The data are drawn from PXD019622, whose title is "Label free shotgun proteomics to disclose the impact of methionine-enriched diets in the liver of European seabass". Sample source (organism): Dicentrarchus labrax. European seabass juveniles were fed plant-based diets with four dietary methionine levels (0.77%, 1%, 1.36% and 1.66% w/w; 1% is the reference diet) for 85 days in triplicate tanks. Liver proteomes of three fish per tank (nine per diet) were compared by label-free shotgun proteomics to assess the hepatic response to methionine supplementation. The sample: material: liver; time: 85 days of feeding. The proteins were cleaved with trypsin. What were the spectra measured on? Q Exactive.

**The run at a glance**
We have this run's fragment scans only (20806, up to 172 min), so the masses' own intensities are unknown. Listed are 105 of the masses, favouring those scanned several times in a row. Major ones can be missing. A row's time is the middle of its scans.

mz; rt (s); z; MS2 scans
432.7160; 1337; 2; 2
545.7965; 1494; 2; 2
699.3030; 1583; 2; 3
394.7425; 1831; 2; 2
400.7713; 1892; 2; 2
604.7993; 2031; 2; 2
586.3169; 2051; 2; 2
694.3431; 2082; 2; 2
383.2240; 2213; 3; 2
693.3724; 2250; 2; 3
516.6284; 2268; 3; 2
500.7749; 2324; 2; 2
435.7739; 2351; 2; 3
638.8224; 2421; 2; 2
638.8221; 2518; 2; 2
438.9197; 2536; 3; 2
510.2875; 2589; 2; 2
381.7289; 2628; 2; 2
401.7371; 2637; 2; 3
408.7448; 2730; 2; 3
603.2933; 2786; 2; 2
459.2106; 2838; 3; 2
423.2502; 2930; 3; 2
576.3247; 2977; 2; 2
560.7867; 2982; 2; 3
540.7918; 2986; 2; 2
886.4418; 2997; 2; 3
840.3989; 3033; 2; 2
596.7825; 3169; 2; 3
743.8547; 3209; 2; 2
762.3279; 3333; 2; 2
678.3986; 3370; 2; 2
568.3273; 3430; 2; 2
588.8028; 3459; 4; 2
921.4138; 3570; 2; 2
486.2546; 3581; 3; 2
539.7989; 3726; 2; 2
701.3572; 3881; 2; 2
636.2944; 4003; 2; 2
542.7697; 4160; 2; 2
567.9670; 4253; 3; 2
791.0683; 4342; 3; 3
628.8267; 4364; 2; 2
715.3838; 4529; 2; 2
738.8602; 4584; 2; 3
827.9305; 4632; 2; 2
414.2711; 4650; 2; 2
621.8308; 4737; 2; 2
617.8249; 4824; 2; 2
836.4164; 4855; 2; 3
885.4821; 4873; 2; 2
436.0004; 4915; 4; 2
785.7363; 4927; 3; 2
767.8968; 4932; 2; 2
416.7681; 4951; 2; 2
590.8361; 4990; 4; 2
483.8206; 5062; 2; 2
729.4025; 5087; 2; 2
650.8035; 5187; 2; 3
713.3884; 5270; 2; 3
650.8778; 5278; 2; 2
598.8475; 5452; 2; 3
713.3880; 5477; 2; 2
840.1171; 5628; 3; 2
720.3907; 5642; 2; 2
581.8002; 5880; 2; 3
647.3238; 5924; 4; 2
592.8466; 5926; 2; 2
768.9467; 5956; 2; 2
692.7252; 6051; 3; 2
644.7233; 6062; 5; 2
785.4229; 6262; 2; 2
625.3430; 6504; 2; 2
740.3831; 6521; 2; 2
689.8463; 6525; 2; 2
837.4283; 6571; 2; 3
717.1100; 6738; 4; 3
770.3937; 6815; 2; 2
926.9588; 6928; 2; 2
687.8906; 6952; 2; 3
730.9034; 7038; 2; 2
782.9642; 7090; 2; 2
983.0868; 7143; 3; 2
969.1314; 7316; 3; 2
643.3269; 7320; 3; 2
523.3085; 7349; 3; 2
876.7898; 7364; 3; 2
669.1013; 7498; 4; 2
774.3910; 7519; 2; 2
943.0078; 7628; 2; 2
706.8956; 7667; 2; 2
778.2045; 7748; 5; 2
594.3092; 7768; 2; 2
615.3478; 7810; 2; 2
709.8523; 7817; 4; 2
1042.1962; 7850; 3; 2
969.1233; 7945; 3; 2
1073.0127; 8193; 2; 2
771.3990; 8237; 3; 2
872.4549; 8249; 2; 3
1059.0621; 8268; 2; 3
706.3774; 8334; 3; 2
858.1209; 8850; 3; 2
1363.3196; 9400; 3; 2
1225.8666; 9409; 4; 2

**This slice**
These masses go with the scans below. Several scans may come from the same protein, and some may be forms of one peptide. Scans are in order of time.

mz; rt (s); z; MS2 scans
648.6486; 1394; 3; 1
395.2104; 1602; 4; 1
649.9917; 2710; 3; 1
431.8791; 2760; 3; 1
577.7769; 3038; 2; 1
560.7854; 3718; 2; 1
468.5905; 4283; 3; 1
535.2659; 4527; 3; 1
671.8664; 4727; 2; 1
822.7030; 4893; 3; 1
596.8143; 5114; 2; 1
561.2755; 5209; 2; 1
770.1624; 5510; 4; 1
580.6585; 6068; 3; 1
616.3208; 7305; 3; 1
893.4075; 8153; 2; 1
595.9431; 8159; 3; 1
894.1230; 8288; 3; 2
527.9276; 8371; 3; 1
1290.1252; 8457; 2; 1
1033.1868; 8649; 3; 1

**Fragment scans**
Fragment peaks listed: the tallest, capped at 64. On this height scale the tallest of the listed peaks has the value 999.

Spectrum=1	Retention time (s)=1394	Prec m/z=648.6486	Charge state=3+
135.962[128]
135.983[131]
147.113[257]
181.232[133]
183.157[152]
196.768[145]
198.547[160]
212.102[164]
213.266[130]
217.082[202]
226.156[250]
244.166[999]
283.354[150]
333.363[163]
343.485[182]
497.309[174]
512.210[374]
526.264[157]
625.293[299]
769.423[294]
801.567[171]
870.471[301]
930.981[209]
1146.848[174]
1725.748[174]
Interpretation: SESAHISSSSTTGTNPGVPK - 90%
From: Signal-induced proliferation-associated 1 like 1 (sipa1l1, A0A8P4K703)
Fragment annotation: 244.166 (y2) | 512.210 (b5) | 870.471 (y9) | 625.293 (b6) | 769.423 (y8) | 147.113 (y1) | 226.156 (y2-H2O) | 217.082 (b2) | 497.309 (y5) | 212.102 (int NP)

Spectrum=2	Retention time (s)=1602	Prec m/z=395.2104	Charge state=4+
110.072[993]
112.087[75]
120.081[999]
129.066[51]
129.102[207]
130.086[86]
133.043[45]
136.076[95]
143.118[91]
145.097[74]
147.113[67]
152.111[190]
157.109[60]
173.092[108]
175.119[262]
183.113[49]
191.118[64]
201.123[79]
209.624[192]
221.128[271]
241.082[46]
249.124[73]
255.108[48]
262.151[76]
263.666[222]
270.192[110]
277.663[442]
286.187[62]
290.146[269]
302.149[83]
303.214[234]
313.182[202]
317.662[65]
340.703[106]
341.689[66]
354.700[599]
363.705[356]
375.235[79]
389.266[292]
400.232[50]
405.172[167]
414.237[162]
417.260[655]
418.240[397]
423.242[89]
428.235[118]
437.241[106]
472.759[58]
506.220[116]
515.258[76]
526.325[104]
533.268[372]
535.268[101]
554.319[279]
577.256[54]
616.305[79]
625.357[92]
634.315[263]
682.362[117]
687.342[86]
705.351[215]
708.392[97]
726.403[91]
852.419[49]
Interpretation: RLFHATFATDDRK - 99%
From: Enoyl-CoA hydratase, mitochondrial (echs1, A0A8C4DBT5)
Fragment annotation: 120.081 (immonium F) | 110.072 (immonium H) | 417.260 (b3) | 354.700 (b6-H2O^2) | 277.663 (b4^2) | 418.240 (y3) | 533.268 (y4) | 363.705 (b6^2) | 389.266 (a3) | 554.319 (b4) | 221.128 (int TF-CO) | 634.315 (y5) | 303.214 (y2) | 705.351 (y6) | 129.102 (y1-H2O) | 313.182 (b5^2) | 209.624 (y3^2) | 152.111 (y2^2) | 428.235 (b7-H2O^2) | 270.192 (b2) | 173.092 (int AT) | 437.241 (b7^2) | 526.325 (a4) | 708.392 (b6-H2O) | 625.357 (b5) | 726.403 (b6) | 687.342 (y6-H2O) | 130.086 (y1-NH3) | 616.305 (y5-H2O) | 515.258 (y4-H2O) | 112.087 (immonium R-NH3) | 145.097 (int AT-CO) | 249.124 (int TF) | 147.113 (y1) | 317.662 (y5^2) | 286.187 (y2-NH3) | 472.759 (b8^2) | 400.232 (b3-NH3) | 852.419 (y7)

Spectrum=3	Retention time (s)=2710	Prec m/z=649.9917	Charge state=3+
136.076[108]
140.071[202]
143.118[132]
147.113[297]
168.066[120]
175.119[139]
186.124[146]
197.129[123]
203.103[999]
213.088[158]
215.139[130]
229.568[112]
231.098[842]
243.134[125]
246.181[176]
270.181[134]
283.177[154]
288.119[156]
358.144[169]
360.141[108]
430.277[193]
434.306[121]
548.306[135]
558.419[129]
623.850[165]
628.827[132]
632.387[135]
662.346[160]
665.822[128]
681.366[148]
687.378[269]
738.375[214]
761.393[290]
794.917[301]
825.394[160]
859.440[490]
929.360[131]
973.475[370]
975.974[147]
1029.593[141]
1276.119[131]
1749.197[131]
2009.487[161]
Interpretation: TEELDDSRLQVNSSQVK - 90%
From: Protein scribble homolog (A0A8C4F9Y3)
Fragment annotation: 203.103 (a2) | 231.098 (b2) | 859.440 (y15^2) | 794.917 (y14^2) | 147.113 (y1) | 738.375 (y13^2) | 246.181 (y2) | 662.346 (y6) | 213.088 (b2-H2O) | 548.306 (y5) | 215.139 (int EL-CO) | 243.134 (int EL) | 360.141 (b3)

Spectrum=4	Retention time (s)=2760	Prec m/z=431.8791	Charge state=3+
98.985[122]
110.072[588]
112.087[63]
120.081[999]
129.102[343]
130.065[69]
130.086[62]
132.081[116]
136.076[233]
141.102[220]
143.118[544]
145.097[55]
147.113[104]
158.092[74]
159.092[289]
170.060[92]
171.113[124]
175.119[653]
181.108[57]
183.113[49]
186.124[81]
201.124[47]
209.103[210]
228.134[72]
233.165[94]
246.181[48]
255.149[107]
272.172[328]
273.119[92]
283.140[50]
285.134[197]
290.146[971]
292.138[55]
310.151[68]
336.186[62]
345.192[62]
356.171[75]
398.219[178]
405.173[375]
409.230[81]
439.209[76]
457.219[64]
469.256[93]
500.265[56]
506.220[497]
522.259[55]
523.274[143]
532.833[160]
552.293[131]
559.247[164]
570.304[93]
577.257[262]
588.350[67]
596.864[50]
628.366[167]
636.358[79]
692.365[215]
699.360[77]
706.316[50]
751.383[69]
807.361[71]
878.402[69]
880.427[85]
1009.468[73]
Interpretation: LFHATFATDDR - 99%
From: Enoyl-CoA hydratase, mitochondrial (echs1, A0A8C4DBT5)
Fragment annotation: 120.081 (immonium F) | 290.146 (y2) | 175.119 (y1) | 110.072 (immonium H) | 506.220 (y4) | 405.173 (y3) | 577.257 (y5) | 209.103 (int HA) | 285.134 (int FH) | 398.219 (b3) | 559.247 (y5-H2O) | 552.293 (b5-H2O) | 233.165 (a2) | 570.304 (b5) | 469.256 (b4) | 273.119 (y2-NH3) | 699.360 (b6-H2O) | 356.171 (int FHA) | 158.092 (y1-NH3) | 807.361 (y7-H2O) | 878.402 (y8-H2O) | 310.151 (int HAT) | 457.219 (int FHAT) | 112.087 (immonium R-NH3) | 181.108 (int HA-CO) | 292.138 (int HAT-H2O) | 706.316 (y6-H2O)

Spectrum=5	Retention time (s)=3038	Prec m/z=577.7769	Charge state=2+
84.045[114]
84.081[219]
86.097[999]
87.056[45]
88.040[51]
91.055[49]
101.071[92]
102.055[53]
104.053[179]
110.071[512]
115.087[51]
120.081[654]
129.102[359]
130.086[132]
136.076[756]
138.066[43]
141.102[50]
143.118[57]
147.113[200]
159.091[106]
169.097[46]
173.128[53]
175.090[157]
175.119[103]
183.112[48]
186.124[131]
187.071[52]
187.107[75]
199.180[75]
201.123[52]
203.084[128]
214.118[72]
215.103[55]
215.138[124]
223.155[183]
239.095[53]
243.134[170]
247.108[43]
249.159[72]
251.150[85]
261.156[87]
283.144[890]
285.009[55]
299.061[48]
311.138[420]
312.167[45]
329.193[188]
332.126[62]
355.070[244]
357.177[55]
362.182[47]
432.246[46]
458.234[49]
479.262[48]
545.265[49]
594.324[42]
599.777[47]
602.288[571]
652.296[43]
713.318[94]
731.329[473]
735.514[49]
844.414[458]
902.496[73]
Interpretation: FYIEGSEPGR - 99%
From: Mitochondrial import inner membrane translocase subunit Tim21 (A0A8C4I1N4)
Fragment annotation: 86.097 (immonium L/I) | 283.144 (a2) | 136.076 (immonium Y) | 120.081 (immonium F) | 602.288 (y6) | 731.329 (y7) | 844.414 (y8) | 311.138 (b2) | 329.193 (y3) | 243.134 (int IE) | 215.138 (int IE-CO) | 84.045 (immonium E-H2O) | 175.119 (y1) | 713.318 (y7-H2O) | 102.055 (immonium E) | 187.071 (int EG) | 458.234 (y4) | 545.265 (y5) | 312.167 (y3-NH3)

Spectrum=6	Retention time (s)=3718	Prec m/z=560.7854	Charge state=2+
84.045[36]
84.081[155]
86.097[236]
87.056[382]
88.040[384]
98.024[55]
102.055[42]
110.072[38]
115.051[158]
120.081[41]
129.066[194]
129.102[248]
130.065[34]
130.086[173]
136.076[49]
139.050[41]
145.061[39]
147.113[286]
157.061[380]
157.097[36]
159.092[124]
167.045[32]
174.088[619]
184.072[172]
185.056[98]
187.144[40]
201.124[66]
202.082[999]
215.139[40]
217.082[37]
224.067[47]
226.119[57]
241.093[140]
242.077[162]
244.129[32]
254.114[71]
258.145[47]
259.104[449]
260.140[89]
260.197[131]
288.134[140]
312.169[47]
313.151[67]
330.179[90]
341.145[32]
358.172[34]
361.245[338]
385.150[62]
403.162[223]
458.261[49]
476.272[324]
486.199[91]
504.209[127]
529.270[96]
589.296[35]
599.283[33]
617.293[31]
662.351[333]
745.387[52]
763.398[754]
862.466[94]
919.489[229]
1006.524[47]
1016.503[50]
Interpretation: NSGVTWDTLK - 99%
From: Serotransferrin (C3TVB1)
Fragment annotation: 202.082 (b2) | 763.398 (y6) | 174.088 (a2) | 259.104 (b3) | 88.040 (immonium D) | 87.056 (a1) | 361.245 (y3) | 662.351 (y5) | 476.272 (y4) | 147.113 (y1) | 129.102 (y1-H2O) | 86.097 (immonium L/I) | 919.489 (y8) | 403.162 (int TWD) | 130.086 (y1-NH3) | 184.072 (b2-H2O) | 242.077 (b3-NH3) | 84.081 (immonium K-NH3) | 241.093 (b3-H2O) | 288.134 (int TW) | 260.197 (y2) | 504.209 (int TWDT) | 159.092 (immonium W) | 185.056 (b2-NH3) | 862.466 (y7) | 330.179 (a4) | 260.140 (int TW-CO) | 201.124 (int VT) | 385.150 (int TWD-H2O) | 226.119 (int SGV-H2O) | 745.387 (y6-H2O) | 458.261 (y4-H2O) | 258.145 (int GVT) | 1006.524 (y9) | 187.144 (int TL-CO) | 215.139 (int TL) | 145.061 (int SG) | 217.082 (int DT) | 157.097 (int GV) | 358.172 (b4) | 244.129 (int SGV) | 341.145 (b4-NH3)

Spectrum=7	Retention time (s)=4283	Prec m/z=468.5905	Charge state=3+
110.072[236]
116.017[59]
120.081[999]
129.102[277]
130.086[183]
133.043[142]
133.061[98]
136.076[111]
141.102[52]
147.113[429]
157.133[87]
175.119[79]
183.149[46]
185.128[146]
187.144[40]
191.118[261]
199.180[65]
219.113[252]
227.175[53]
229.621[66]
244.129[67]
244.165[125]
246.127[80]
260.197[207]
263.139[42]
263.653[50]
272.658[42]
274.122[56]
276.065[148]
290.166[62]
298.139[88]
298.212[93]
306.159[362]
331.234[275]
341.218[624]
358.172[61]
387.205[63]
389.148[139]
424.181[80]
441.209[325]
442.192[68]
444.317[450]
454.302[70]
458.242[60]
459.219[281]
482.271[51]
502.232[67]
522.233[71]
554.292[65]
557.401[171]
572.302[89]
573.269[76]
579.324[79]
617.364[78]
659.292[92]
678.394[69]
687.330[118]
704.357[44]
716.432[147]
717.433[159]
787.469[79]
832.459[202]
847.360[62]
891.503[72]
Interpretation: KDNTIDC[+57.0215]IIAIK - 99%
From: Serotransferrin (C3TVB1)
Fragment annotation: 444.317 (y4) | 147.113 (y1) | 441.209 (b4-H2O) | 459.219 (b4) | 129.102 (y1-H2O) | 331.234 (y3) | 260.197 (y2) | 832.459 (y7) | 130.086 (y1-NH3) | 557.401 (y5) | 717.433 (y6) | 133.043 (immonium C(cam)) | 389.148 (int IDC[+57.0215]) | 687.330 (b6) | 298.212 (int IIA) | 572.302 (b5) | 424.181 (b7^2) | 442.192 (b4-NH3) | 244.129 (b2) | 502.232 (int IDC[+57.0215]I) | 554.292 (b5-H2O) | 387.205 (int C[+57.0215]II) | 847.360 (b7) | 358.172 (b3) | 458.242 (int C[+57.0215]IIA)

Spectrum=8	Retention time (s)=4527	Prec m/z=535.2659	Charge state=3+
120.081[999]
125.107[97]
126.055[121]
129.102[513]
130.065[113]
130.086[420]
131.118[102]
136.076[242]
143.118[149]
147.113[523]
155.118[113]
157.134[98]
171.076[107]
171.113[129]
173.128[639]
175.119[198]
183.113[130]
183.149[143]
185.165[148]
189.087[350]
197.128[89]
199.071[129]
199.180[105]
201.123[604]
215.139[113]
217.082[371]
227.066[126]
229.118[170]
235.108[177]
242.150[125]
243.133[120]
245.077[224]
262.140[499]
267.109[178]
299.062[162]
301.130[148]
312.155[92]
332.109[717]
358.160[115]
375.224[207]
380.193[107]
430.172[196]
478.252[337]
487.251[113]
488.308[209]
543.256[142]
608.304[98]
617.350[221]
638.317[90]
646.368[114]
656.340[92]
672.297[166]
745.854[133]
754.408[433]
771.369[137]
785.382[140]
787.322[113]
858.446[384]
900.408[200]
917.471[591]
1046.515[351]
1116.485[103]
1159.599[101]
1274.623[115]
Interpretation: LSEDLEYHELLDK - 99%
From: Oxysterol-binding protein (LOC127379171, A0A8C4EDV9)
Fragment annotation: 332.109 (int SED) | 173.128 (a2) | 201.123 (b2) | 917.471 (y7) | 147.113 (y1) | 129.102 (y1-H2O) | 262.140 (y2) | 754.408 (y6) | 130.086 (y1-NH3) | 1046.515 (y8) | 136.076 (immonium Y) | 617.350 (y5) | 488.308 (y4) | 375.224 (y3) | 430.172 (int EYH) | 543.256 (int LEYH) | 745.854 (y12^2) | 183.113 (b2-H2O) | 358.160 (int EDL) | 1274.623 (y10) | 380.193 (int HEL) | 1116.485 (b9) | 1159.599 (y9) | 312.155 (b3-H2O)

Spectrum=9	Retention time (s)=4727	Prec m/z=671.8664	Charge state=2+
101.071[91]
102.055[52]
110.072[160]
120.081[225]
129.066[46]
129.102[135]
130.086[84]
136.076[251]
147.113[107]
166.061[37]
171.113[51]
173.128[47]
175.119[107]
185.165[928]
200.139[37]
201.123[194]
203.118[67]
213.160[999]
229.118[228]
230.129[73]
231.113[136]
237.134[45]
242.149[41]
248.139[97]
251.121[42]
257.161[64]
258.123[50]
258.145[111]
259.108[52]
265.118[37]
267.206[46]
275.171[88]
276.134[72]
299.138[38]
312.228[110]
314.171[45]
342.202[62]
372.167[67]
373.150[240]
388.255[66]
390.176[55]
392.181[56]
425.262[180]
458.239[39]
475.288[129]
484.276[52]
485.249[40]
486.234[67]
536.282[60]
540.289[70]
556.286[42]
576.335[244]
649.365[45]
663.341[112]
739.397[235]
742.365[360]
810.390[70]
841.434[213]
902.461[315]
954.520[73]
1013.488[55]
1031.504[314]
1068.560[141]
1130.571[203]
Interpretation: VLVEYYTSLQK - 99%
From: 3'-phosphoadenosine 5'-phosphosulfate synthase 2a (LOC127377632, A0A8C4HH16)
Fragment annotation: 213.160 (b2) | 185.165 (a2) | 902.461 (y7) | 1031.504 (y8) | 136.076 (immonium Y) | 576.335 (y5) | 739.397 (y6) | 229.118 (int VE) | 1130.571 (y9) | 201.123 (int SL) | 1068.560 (b9) | 129.102 (y1-H2O) | 475.288 (y4) | 258.145 (y2-NH3) | 312.228 (b3) | 147.113 (y1) | 101.071 (immonium Q) | 275.171 (y2) | 130.086 (y1-NH3) | 388.255 (y3) | 257.161 (y2-H2O) | 342.202 (int LVE) | 392.181 (int VEY) | 1013.488 (y8-H2O) | 102.055 (immonium E) | 173.128 (int SL-CO) | 242.149 (int LQ) | 265.118 (int YT)

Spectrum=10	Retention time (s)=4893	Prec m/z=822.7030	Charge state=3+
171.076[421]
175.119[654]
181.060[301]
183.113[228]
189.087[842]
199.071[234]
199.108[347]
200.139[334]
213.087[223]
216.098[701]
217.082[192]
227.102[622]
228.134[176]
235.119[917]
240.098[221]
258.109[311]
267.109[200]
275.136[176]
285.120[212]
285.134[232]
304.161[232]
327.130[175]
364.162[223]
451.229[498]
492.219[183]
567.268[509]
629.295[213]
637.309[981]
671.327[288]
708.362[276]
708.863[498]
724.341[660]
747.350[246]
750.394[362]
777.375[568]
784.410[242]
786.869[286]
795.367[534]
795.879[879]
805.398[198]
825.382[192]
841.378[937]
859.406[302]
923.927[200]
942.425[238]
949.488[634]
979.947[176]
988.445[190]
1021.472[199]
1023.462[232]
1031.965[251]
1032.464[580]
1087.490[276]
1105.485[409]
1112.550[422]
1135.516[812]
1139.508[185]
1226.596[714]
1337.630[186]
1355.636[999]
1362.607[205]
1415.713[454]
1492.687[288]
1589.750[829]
Interpretation: TSSQSEEGAPHENYQALWFER - 99%
From: Oxysterol-binding protein (LOC127379171, A0A8C4EDV9)
Fragment annotation: 1355.636 (y10) | 637.309 (y4) | 235.119 (int PH) | 189.087 (b2) | 1589.750 (y12) | 1226.596 (y9) | 216.098 (int SQ) | 175.119 (y1) | 949.488 (y7) | 1032.464 (y17^2 iso1) | 451.229 (y3) | 1112.550 (y8) | 171.076 (b2-H2O) | 750.394 (y5) | 258.109 (b3-H2O) | 859.406 (y14^2) | 1492.687 (y11) | 786.869 (y12-NH3^2) | 1087.490 (y18-NH3^2) | 1031.965 (y17^2) | 199.071 (int SE-H2O) | 304.161 (y2) | 364.162 (int PHE) | 267.109 (int HE) | 923.927 (y15^2) | 217.082 (int SE) | 988.445 (y16^2) | 1337.630 (y10-H2O) | 1139.508 (y19^2)

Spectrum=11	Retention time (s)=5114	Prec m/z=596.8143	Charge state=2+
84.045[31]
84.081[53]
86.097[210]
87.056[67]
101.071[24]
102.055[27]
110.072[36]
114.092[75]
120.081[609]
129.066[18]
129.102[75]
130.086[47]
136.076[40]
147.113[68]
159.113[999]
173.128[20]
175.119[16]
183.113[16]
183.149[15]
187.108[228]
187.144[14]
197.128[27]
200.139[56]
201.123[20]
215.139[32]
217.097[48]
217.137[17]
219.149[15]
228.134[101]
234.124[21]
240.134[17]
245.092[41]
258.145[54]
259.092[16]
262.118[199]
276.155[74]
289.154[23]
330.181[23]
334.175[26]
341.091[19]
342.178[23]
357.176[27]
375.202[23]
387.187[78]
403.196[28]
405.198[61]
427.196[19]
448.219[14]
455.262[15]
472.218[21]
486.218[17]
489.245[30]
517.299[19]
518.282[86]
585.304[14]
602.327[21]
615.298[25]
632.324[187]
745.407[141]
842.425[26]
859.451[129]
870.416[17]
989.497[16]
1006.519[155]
Interpretation: SVFNINLEEK - 99%
From: Leucine--tRNA ligase, cytoplasmic (LOC127363473, A0A8C4GK88)
Fragment annotation: 159.113 (a2) | 120.081 (immonium F) | 187.108 (b2) | 86.097 (immonium L/I) | 262.118 (int FN) | 632.324 (y5) | 1006.519 (y8) | 745.407 (y6) | 859.451 (y7) | 228.134 (int NI) | 518.282 (y4) | 387.187 (y3-H2O) | 129.102 (y1-H2O) | 276.155 (y2) | 147.113 (y1) | 87.056 (immonium N) | 405.198 (y3) | 200.139 (int NI-CO) | 258.145 (y2-H2O) | 84.081 (immonium K-NH3) | 130.086 (y1-NH3) | 84.045 (immonium E-H2O) | 489.245 (int FNIN) | 102.055 (immonium E) | 357.176 (int NLE) | 842.425 (y7-NH3) | 334.175 (b3) | 615.298 (y5-NH3) | 342.178 (int NIN) | 375.202 (int FNI) | 234.124 (int FN-CO) | 486.218 (int NLEE) | 259.092 (int EE) | 989.497 (y8-NH3) | 455.262 (int NINL) | 448.219 (b4)

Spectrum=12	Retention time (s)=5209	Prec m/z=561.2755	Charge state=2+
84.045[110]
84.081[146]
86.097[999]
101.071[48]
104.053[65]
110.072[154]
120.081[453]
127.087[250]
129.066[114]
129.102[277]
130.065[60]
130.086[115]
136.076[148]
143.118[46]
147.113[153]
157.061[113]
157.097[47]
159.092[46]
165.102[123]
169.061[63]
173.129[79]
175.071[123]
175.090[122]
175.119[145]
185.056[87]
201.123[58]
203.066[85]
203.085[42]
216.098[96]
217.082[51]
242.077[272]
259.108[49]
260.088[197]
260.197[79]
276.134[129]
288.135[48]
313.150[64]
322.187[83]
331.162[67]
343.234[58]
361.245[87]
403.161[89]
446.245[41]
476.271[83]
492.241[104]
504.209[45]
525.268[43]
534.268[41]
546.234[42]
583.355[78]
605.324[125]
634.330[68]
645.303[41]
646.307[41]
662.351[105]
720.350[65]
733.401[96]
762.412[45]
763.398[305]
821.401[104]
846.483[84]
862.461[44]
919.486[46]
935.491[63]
Compared with scan 6, the neutral mass is about 0.98 Da heavier. The peaks in common include scan 6's y1, y2, y3, y4, y5, y6, y7 and y8. Moved by the same mass: scan 6's b2 to 203.066, b3 to 260.088.
Interpretation: N[+0.9840]SGVTWDTLK - 98%
From: Serotransferrin (C3TVB1)
Fragment annotation: 86.097 (immonium L/I) | 763.398 (y6) | 129.102 (y1-H2O) | 242.077 (b3-H2O) | 260.088 (b3) | 147.113 (y1) | 84.081 (immonium K-NH3) | 175.071 (a2) | 130.086 (y1-NH3) | 662.351 (y5) | 403.161 (int TWD) | 185.056 (b2-H2O) | 361.245 (y3) | 203.066 (b2) | 476.271 (y4) | 260.197 (y2) | 343.234 (y3-H2O) | 919.486 (y8) | 159.092 (immonium W) | 504.209 (int TWDT) | 862.461 (y7)

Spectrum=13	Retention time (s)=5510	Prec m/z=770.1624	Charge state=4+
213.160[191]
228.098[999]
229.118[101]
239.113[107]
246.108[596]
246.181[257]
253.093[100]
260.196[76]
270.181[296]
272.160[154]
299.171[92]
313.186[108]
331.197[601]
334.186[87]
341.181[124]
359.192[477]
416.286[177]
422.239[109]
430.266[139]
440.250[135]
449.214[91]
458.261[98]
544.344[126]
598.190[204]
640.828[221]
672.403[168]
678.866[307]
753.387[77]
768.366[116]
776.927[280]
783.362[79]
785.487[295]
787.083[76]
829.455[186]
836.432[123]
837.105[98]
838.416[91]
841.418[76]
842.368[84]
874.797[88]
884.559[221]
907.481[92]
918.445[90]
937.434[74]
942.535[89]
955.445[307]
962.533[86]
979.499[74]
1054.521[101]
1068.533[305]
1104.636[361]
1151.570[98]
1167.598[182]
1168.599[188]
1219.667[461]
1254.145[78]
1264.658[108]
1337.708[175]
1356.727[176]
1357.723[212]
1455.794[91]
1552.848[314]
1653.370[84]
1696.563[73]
Interpretation: STGLVLDSGATHTTAIPVHDGYVLQQGIVK - 99%
From: Actin-like 6A (actl6a, A0A8C4P199)
Fragment annotation: 228.098 (b3-H2O) | 331.197 (a4) | 246.108 (b3) | 359.192 (b4) | 1219.667 (y11) | 1104.636 (y10) | 1552.848 (y14) | 678.866 (y12^2) | 270.181 (int GLV) | 785.487 (y7) | 776.927 (y14^2) | 246.181 (y2) | 884.559 (y8) | 1357.723 (y12 iso1) | 213.160 (int LV) | 416.286 (y4) | 1356.727 (y12) | 672.403 (y6) | 272.160 (int TGL) | 430.266 (a5) | 440.250 (b5-H2O) | 544.344 (y5) | 341.181 (b4-H2O) | 836.432 (y24^3) | 239.113 (int TH) | 229.118 (int LD) | 253.093 (int HD) | 458.261 (b5) | 299.171 (int QGI) | 1455.794 (y13) | 449.214 (int PVHD) | 334.186 (int PVH) | 1254.145 (y24^2)

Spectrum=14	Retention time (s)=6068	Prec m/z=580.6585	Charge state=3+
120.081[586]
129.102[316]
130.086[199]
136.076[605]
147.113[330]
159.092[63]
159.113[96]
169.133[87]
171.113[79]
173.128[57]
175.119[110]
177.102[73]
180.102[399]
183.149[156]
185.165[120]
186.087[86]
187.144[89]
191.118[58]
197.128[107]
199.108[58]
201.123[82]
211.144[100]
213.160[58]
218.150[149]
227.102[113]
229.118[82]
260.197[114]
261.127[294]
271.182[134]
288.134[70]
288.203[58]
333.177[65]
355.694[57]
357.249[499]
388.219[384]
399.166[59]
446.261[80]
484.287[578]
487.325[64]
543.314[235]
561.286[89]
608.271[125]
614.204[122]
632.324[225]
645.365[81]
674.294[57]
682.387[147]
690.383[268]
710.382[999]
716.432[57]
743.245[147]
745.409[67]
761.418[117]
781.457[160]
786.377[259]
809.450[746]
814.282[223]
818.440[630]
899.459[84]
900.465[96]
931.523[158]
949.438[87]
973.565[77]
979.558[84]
Interpretation: VRLDPEVIGAFGEPIK - 99%
From: Mitochondrial import inner membrane translocase subunit Tim21 (A0A8C4I1N4)
Fragment annotation: 710.382 (b6) | 809.450 (b7) | 818.440 (y8) | 120.081 (b2-NH3^2) | 484.287 (b4) | 357.249 (y3) | 147.113 (y1) | 129.102 (y1-H2O) | 690.383 (y6) | 543.314 (y5) | 130.086 (y1-NH3) | 781.457 (a7) | 931.523 (y9) | 183.149 (int PI-CO) | 682.387 (a6) | 185.165 (int VI-CO) | 761.418 (y7) | 260.197 (y2) | 227.102 (int PE) | 211.144 (int PI) | 979.558 (b9) | 201.123 (int LD-CO) | 229.118 (int LD) | 171.113 (int IG) | 199.108 (int PE-CO) | 213.160 (int VI) | 355.694 (b6^2)

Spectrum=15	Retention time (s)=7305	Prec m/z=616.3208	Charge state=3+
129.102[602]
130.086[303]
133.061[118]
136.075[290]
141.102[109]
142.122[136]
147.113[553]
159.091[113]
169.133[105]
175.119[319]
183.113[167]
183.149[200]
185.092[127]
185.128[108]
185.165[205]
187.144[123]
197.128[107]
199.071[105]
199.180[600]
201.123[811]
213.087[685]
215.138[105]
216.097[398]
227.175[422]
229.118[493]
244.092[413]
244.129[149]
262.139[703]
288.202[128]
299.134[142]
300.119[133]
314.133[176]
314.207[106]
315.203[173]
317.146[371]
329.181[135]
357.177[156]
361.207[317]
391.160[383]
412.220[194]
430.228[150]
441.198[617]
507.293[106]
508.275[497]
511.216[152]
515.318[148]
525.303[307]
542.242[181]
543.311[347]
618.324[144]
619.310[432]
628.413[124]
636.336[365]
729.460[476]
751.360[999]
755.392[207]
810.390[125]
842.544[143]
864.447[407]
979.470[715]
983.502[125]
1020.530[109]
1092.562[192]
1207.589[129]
Interpretation: LLSQTPDIDLDQFVDK - 99%
From: Calnexin (canx, A0A8C4NQV1)
Fragment annotation: 751.360 (y6) | 201.123 (int LS) | 979.470 (y8) | 262.139 (y2) | 213.087 (int PD) | 441.198 (int PDID) | 129.102 (y1-H2O) | 199.180 (a2) | 147.113 (y1) | 508.275 (y4) | 229.118 (int DI) | 619.310 (y5-NH3) | 227.175 (b2) | 244.092 (int DQ) | 864.447 (y7) | 216.097 (int SQ) | 391.160 (int DQF) | 317.146 (int SQT) | 636.336 (y5) | 543.311 (b5) | 361.207 (y3) | 525.303 (b5-H2O) | 130.086 (y1-NH3) | 755.392 (b7) | 1092.562 (y9) | 314.133 (int TPD) | 183.113 (int LS-H2O) | 357.177 (int LDQ) | 430.228 (int LSQT) | 244.129 (y2-H2O) | 515.318 (a5) | 618.324 (y5-H2O) | 299.134 (int SQT-H2O) | 329.181 (int LSQ) | 1207.589 (y10) | 185.092 (int PD-CO) | 983.502 (b9) | 314.207 (b3)

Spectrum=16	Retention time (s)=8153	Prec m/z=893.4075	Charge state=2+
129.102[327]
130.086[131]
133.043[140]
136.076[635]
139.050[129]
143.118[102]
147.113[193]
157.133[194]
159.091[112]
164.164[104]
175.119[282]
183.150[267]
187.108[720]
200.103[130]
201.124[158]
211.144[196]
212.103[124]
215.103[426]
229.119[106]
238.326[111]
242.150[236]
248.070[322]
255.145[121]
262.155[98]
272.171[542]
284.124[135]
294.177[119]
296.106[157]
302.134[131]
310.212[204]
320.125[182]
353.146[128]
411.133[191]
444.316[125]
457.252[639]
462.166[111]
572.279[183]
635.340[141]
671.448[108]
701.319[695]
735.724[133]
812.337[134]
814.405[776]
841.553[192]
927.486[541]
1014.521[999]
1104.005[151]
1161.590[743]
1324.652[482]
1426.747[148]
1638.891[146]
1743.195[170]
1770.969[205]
Interpretation: DVSC[+57.0215]YFSLLEDGQPR - 99%
From: Diacylglycerol kinase (A0A8C4HH78)
Fragment annotation: 1014.521 (y9) | 814.405 (y7) | 1161.590 (y10) | 187.108 (a2) | 701.319 (y6) | 457.252 (y4) | 136.076 (immonium Y) | 272.171 (y2) | 927.486 (y8) | 1324.652 (y11) | 215.103 (b2) | 248.070 (int SC[+57.0215]) | 175.119 (y1) | 411.133 (int SC[+57.0215]Y) | 572.279 (y5) | 201.124 (int SL) | 133.043 (immonium C(cam)) | 284.124 (b3-H2O) | 302.134 (b3) | 255.145 (y2-NH3) | 462.166 (b4)

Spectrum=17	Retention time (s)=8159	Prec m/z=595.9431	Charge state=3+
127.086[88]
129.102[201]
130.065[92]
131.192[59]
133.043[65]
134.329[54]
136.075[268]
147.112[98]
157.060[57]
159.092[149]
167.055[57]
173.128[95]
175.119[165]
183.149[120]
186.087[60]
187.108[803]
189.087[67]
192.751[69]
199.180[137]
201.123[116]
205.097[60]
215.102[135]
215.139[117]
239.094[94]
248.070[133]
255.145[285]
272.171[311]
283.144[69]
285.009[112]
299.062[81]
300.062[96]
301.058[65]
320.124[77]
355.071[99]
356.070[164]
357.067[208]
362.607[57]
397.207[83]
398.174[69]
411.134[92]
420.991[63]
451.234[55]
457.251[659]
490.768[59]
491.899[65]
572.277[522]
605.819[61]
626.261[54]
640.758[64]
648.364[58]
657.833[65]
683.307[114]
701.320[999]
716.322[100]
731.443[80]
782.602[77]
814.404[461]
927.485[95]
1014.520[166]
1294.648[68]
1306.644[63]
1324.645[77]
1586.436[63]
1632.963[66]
Same neutral mass as scan 16, in a different charge state and at about the same time. Recurring here: that scan's y2, y4, y5, y6, y7, y8, y9 and y11.
Interpretation: DVSC[+57.0215]YFSLLEDGQPR - 99%
From: Diacylglycerol kinase (A0A8C4HH78)
Fragment annotation: 701.320 (y6) | 187.108 (a2) | 457.251 (y4) | 572.277 (y5) | 814.404 (y7) | 272.171 (y2) | 255.145 (y2-NH3) | 136.075 (immonium Y) | 1014.520 (y9) | 175.119 (y1) | 215.102 (b2) | 248.070 (int SC[+57.0215]) | 201.123 (int SL) | 683.307 (y6-H2O) | 927.485 (y8) | 173.128 (int SL-CO) | 411.134 (int SC[+57.0215]Y) | 1324.645 (y11) | 133.043 (immonium C(cam)) | 1306.644 (y11-H2O) | 186.087 (int GQ)

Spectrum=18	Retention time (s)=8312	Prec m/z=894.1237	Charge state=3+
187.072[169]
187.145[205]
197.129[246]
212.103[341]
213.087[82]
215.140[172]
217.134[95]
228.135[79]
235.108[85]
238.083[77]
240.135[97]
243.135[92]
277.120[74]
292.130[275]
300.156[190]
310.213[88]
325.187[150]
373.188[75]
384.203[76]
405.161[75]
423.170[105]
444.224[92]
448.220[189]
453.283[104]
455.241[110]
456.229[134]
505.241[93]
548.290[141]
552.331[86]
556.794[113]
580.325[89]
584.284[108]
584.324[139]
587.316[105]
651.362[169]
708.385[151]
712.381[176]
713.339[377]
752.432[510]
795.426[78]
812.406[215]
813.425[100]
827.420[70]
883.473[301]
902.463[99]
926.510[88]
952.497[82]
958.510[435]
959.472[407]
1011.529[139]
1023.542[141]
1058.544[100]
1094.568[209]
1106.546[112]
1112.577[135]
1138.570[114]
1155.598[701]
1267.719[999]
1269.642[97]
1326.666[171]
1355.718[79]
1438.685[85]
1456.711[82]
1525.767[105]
Interpretation: no peptide assigned

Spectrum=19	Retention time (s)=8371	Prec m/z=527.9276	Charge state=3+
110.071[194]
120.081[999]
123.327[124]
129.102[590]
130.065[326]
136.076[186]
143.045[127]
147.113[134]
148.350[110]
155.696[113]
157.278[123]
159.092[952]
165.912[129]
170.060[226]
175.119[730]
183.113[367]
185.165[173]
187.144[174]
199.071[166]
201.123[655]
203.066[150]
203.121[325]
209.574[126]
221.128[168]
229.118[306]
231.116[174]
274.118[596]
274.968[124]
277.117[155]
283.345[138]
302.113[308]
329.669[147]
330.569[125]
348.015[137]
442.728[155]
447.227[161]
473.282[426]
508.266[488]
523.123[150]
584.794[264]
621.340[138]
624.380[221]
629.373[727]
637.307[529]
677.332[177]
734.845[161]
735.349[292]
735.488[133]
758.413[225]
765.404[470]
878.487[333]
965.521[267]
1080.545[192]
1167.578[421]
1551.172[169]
Interpretation: IDWSDSLKEWFR - 99%
From: Chloride channel CLIC-like protein 1 (clcc1, A0A8C4IT41)
Fragment annotation: 120.081 (immonium F) | 159.092 (immonium W) | 175.119 (y1) | 201.123 (a2) | 274.118 (int WS) | 637.307 (y4) | 508.266 (y3) | 765.404 (y5) | 1167.578 (y9) | 878.487 (y6) | 302.113 (int DW) | 229.118 (b2) | 965.521 (y7) | 1080.545 (y8) | 677.332 (y10^2) | 734.845 (y11^2) | 203.066 (int SD)

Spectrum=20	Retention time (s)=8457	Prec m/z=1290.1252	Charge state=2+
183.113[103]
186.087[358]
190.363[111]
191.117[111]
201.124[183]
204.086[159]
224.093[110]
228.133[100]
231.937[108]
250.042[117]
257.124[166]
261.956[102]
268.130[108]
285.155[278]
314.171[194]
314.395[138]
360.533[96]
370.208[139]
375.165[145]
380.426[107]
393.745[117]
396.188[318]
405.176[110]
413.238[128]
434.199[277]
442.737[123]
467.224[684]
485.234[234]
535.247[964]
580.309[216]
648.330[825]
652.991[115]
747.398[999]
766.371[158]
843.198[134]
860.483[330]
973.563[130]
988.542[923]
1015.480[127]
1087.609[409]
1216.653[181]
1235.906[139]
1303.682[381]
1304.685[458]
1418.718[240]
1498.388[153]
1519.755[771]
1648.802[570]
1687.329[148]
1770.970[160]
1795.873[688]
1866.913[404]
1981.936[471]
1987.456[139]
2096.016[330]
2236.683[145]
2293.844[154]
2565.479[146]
Interpretation: EVGQALDAFETDSEVGAIVITGSDR - 99%
From: Enoyl-CoA hydratase, mitochondrial (echs1, A0A8C4DBT5)
Fragment annotation: 747.398 (y7) | 535.247 (y5) | 988.542 (y10) | 648.330 (y6) | 1519.755 (y15) | 1795.873 (y17) | 467.224 (b5-H2O) | 1648.802 (y16) | 1981.936 (y19) | 1304.685 (y13 iso1) | 1087.609 (y11) | 1866.913 (y18) | 1303.682 (y13) | 186.087 (int GQ) | 860.483 (y8) | 396.188 (b4-H2O) | 285.155 (int VGQ) | 434.199 (y4) | 1418.718 (y14) | 485.234 (b5) | 580.309 (b6-H2O) | 201.124 (a2) | 1216.653 (y12) | 257.124 (int GQA) | 766.371 (b8-H2O) | 370.208 (int GQAL) | 268.130 (b3-H2O) | 228.133 (int VGA)

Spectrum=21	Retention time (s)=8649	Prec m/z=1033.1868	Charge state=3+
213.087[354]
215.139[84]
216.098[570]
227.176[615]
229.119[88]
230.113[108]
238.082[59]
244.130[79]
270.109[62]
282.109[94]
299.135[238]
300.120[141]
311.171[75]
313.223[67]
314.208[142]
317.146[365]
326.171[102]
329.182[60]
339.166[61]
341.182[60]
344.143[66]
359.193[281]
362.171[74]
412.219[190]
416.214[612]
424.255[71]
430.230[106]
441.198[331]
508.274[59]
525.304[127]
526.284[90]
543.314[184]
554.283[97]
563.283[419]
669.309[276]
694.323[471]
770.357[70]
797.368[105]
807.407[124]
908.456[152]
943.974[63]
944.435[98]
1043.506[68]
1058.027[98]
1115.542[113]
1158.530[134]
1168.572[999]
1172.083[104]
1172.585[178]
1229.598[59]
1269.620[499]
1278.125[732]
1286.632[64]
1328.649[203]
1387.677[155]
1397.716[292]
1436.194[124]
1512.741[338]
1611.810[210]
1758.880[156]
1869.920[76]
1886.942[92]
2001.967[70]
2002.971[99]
Relative to scan 15, the neutral mass is about 1250.60 Da heavier. Recurring here: that scan's b2, b3 and b5. Shifted by that mass: scan 15's y1 to 1397.716 (y12 here), y2 to 1512.741 (y13 here), y3 to 1611.810 (y14 here), y4 to 1758.880 (y15 here), y5 to 1886.942 (y16 here).
Interpretation: LLSQTPDIDLDQFVDKTPYTIMFGPDK - 99%
From: Calnexin (canx, A0A8C4NQV1)
Fragment annotation: 1168.572 (y10) | 1278.125 (y22^2) | 227.176 (b2) | 416.214 (y4) | 216.098 (int SQ) | 1269.620 (y11) | 694.323 (y6) | 563.283 (y5) | 317.146 (int SQT) | 213.087 (int PD) | 1512.741 (y13) | 441.198 (int PDID) | 1397.716 (y12) | 359.193 (y3) | 669.309 (int PDIDLD) | 299.135 (int SQT-H2O) | 1611.810 (y14) | 1328.649 (y23^2) | 543.314 (b5) | 1172.585 (y20^2 iso1) | 1758.880 (y15) | 908.456 (y8) | 314.208 (b3) | 525.304 (b5-H2O) | 1436.194 (y25^2) | 807.407 (y7) | 1115.542 (y19^2) | 230.113 (int QT) | 430.230 (int LSQT) | 1172.083 (y20^2) | 326.171 (int PDI) | 2002.971 (y17 iso1) | 1058.027 (y18^2) | 554.283 (int PDIDL) | 1886.942 (y16) | 526.284 (b5-NH3) | 229.119 (int DI) | 215.139 (int TI) | 244.130 (y2-H2O) | 1869.920 (y16-NH3) | 311.171 (int LSQ-H2O) | 362.171 (int FVD) | 424.255 (b4-H2O) | 2001.967 (y17) | 344.143 (int DID) | 943.974 (y16^2) | 270.109 (int GPD) | 341.182 (y3-H2O) | 329.182 (int LSQ) | 1229.598 (y21^2)

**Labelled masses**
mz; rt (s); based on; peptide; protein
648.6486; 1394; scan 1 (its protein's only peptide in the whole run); SESAHISSSSTTGTNPGVPK; sipa1l1 (rests on one peptide)
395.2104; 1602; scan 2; RLFHATFATDDRK; echs1
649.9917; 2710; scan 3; TEELDDSRLQVNSSQVK; Protein scribble homolog (A0A8C4F9Y3)
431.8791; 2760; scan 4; LFHATFATDDR; echs1
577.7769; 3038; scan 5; FYIEGSEPGR; Mitochondrial import inner membrane translocase subunit Tim21 (A0A8C4I1N4)
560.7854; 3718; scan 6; NSGVTWDTLK; Serotransferrin (C3TVB1)
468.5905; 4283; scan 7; KDNTIDC[+57.0215]IIAIK; Serotransferrin (C3TVB1)
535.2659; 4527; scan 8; LSEDLEYHELLDK; Oxysterol-binding protein (A0A8C4EDV9)
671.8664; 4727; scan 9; VLVEYYTSLQK; 3'-phosphoadenosine 5'-phosphosulfate synthase 2a (A0A8C4HH16)
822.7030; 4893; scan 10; TSSQSEEGAPHENYQALWFER; Oxysterol-binding protein (A0A8C4EDV9)
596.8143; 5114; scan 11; SVFNINLEEK; Leucine--tRNA ligase, cytoplasmic (A0A8C4GK88)
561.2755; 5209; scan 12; N[+0.9840]SGVTWDTLK; Serotransferrin (C3TVB1)
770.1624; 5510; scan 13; STGLVLDSGATHTTAIPVHDGYVLQQGIVK; actl6a
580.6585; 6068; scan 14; VRLDPEVIGAFGEPIK; Mitochondrial import inner membrane translocase subunit Tim21 (A0A8C4I1N4)
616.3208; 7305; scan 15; LLSQTPDIDLDQFVDK; canx
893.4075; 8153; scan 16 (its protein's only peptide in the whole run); DVSC[+57.0215]YFSLLEDGQPR; Diacylglycerol kinase (A0A8C4HH78) (rests on one peptide)
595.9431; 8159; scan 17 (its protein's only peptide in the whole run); DVSC[+57.0215]YFSLLEDGQPR; Diacylglycerol kinase (A0A8C4HH78) (rests on one peptide)
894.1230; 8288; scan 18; unknown; -
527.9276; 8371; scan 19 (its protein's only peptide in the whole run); IDWSDSLKEWFR; clcc1 (rests on one peptide)
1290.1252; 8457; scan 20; EVGQALDAFETDSEVGAIVITGSDR; echs1
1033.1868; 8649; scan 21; LLSQTPDIDLDQFVDKTPYTIMFGPDK; canx

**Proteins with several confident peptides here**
- Scans 2, 4 and 20: 3 peptides of Enoyl-CoA hydratase, mitochondrial (echs1, A0A8C4DBT5). These scans cover residues 94-118 and 287-299 of its 316 residues.
- Scans 5 and 14: 2 peptides of Mitochondrial import inner membrane translocase subunit Tim21 (A0A8C4I1N4). These scans cover residues 152-167 and 198-207 of its 245 residues.
- Scans 6, 7 and 12: 2 peptides of Serotransferrin (C3TVB1). These scans cover residues 52-63 and 438-447 of its 691 residues.
- Scans 8 and 10: 2 peptides of Oxysterol-binding protein (LOC127379171, A0A8C4EDV9). These scans cover residues 397-409 and 708-728 of its 761 residues.
- Scans 15 and 21: 2 peptides of Calnexin (canx, A0A8C4NQV1). These scans cover residues 188-214 of its 662 residues.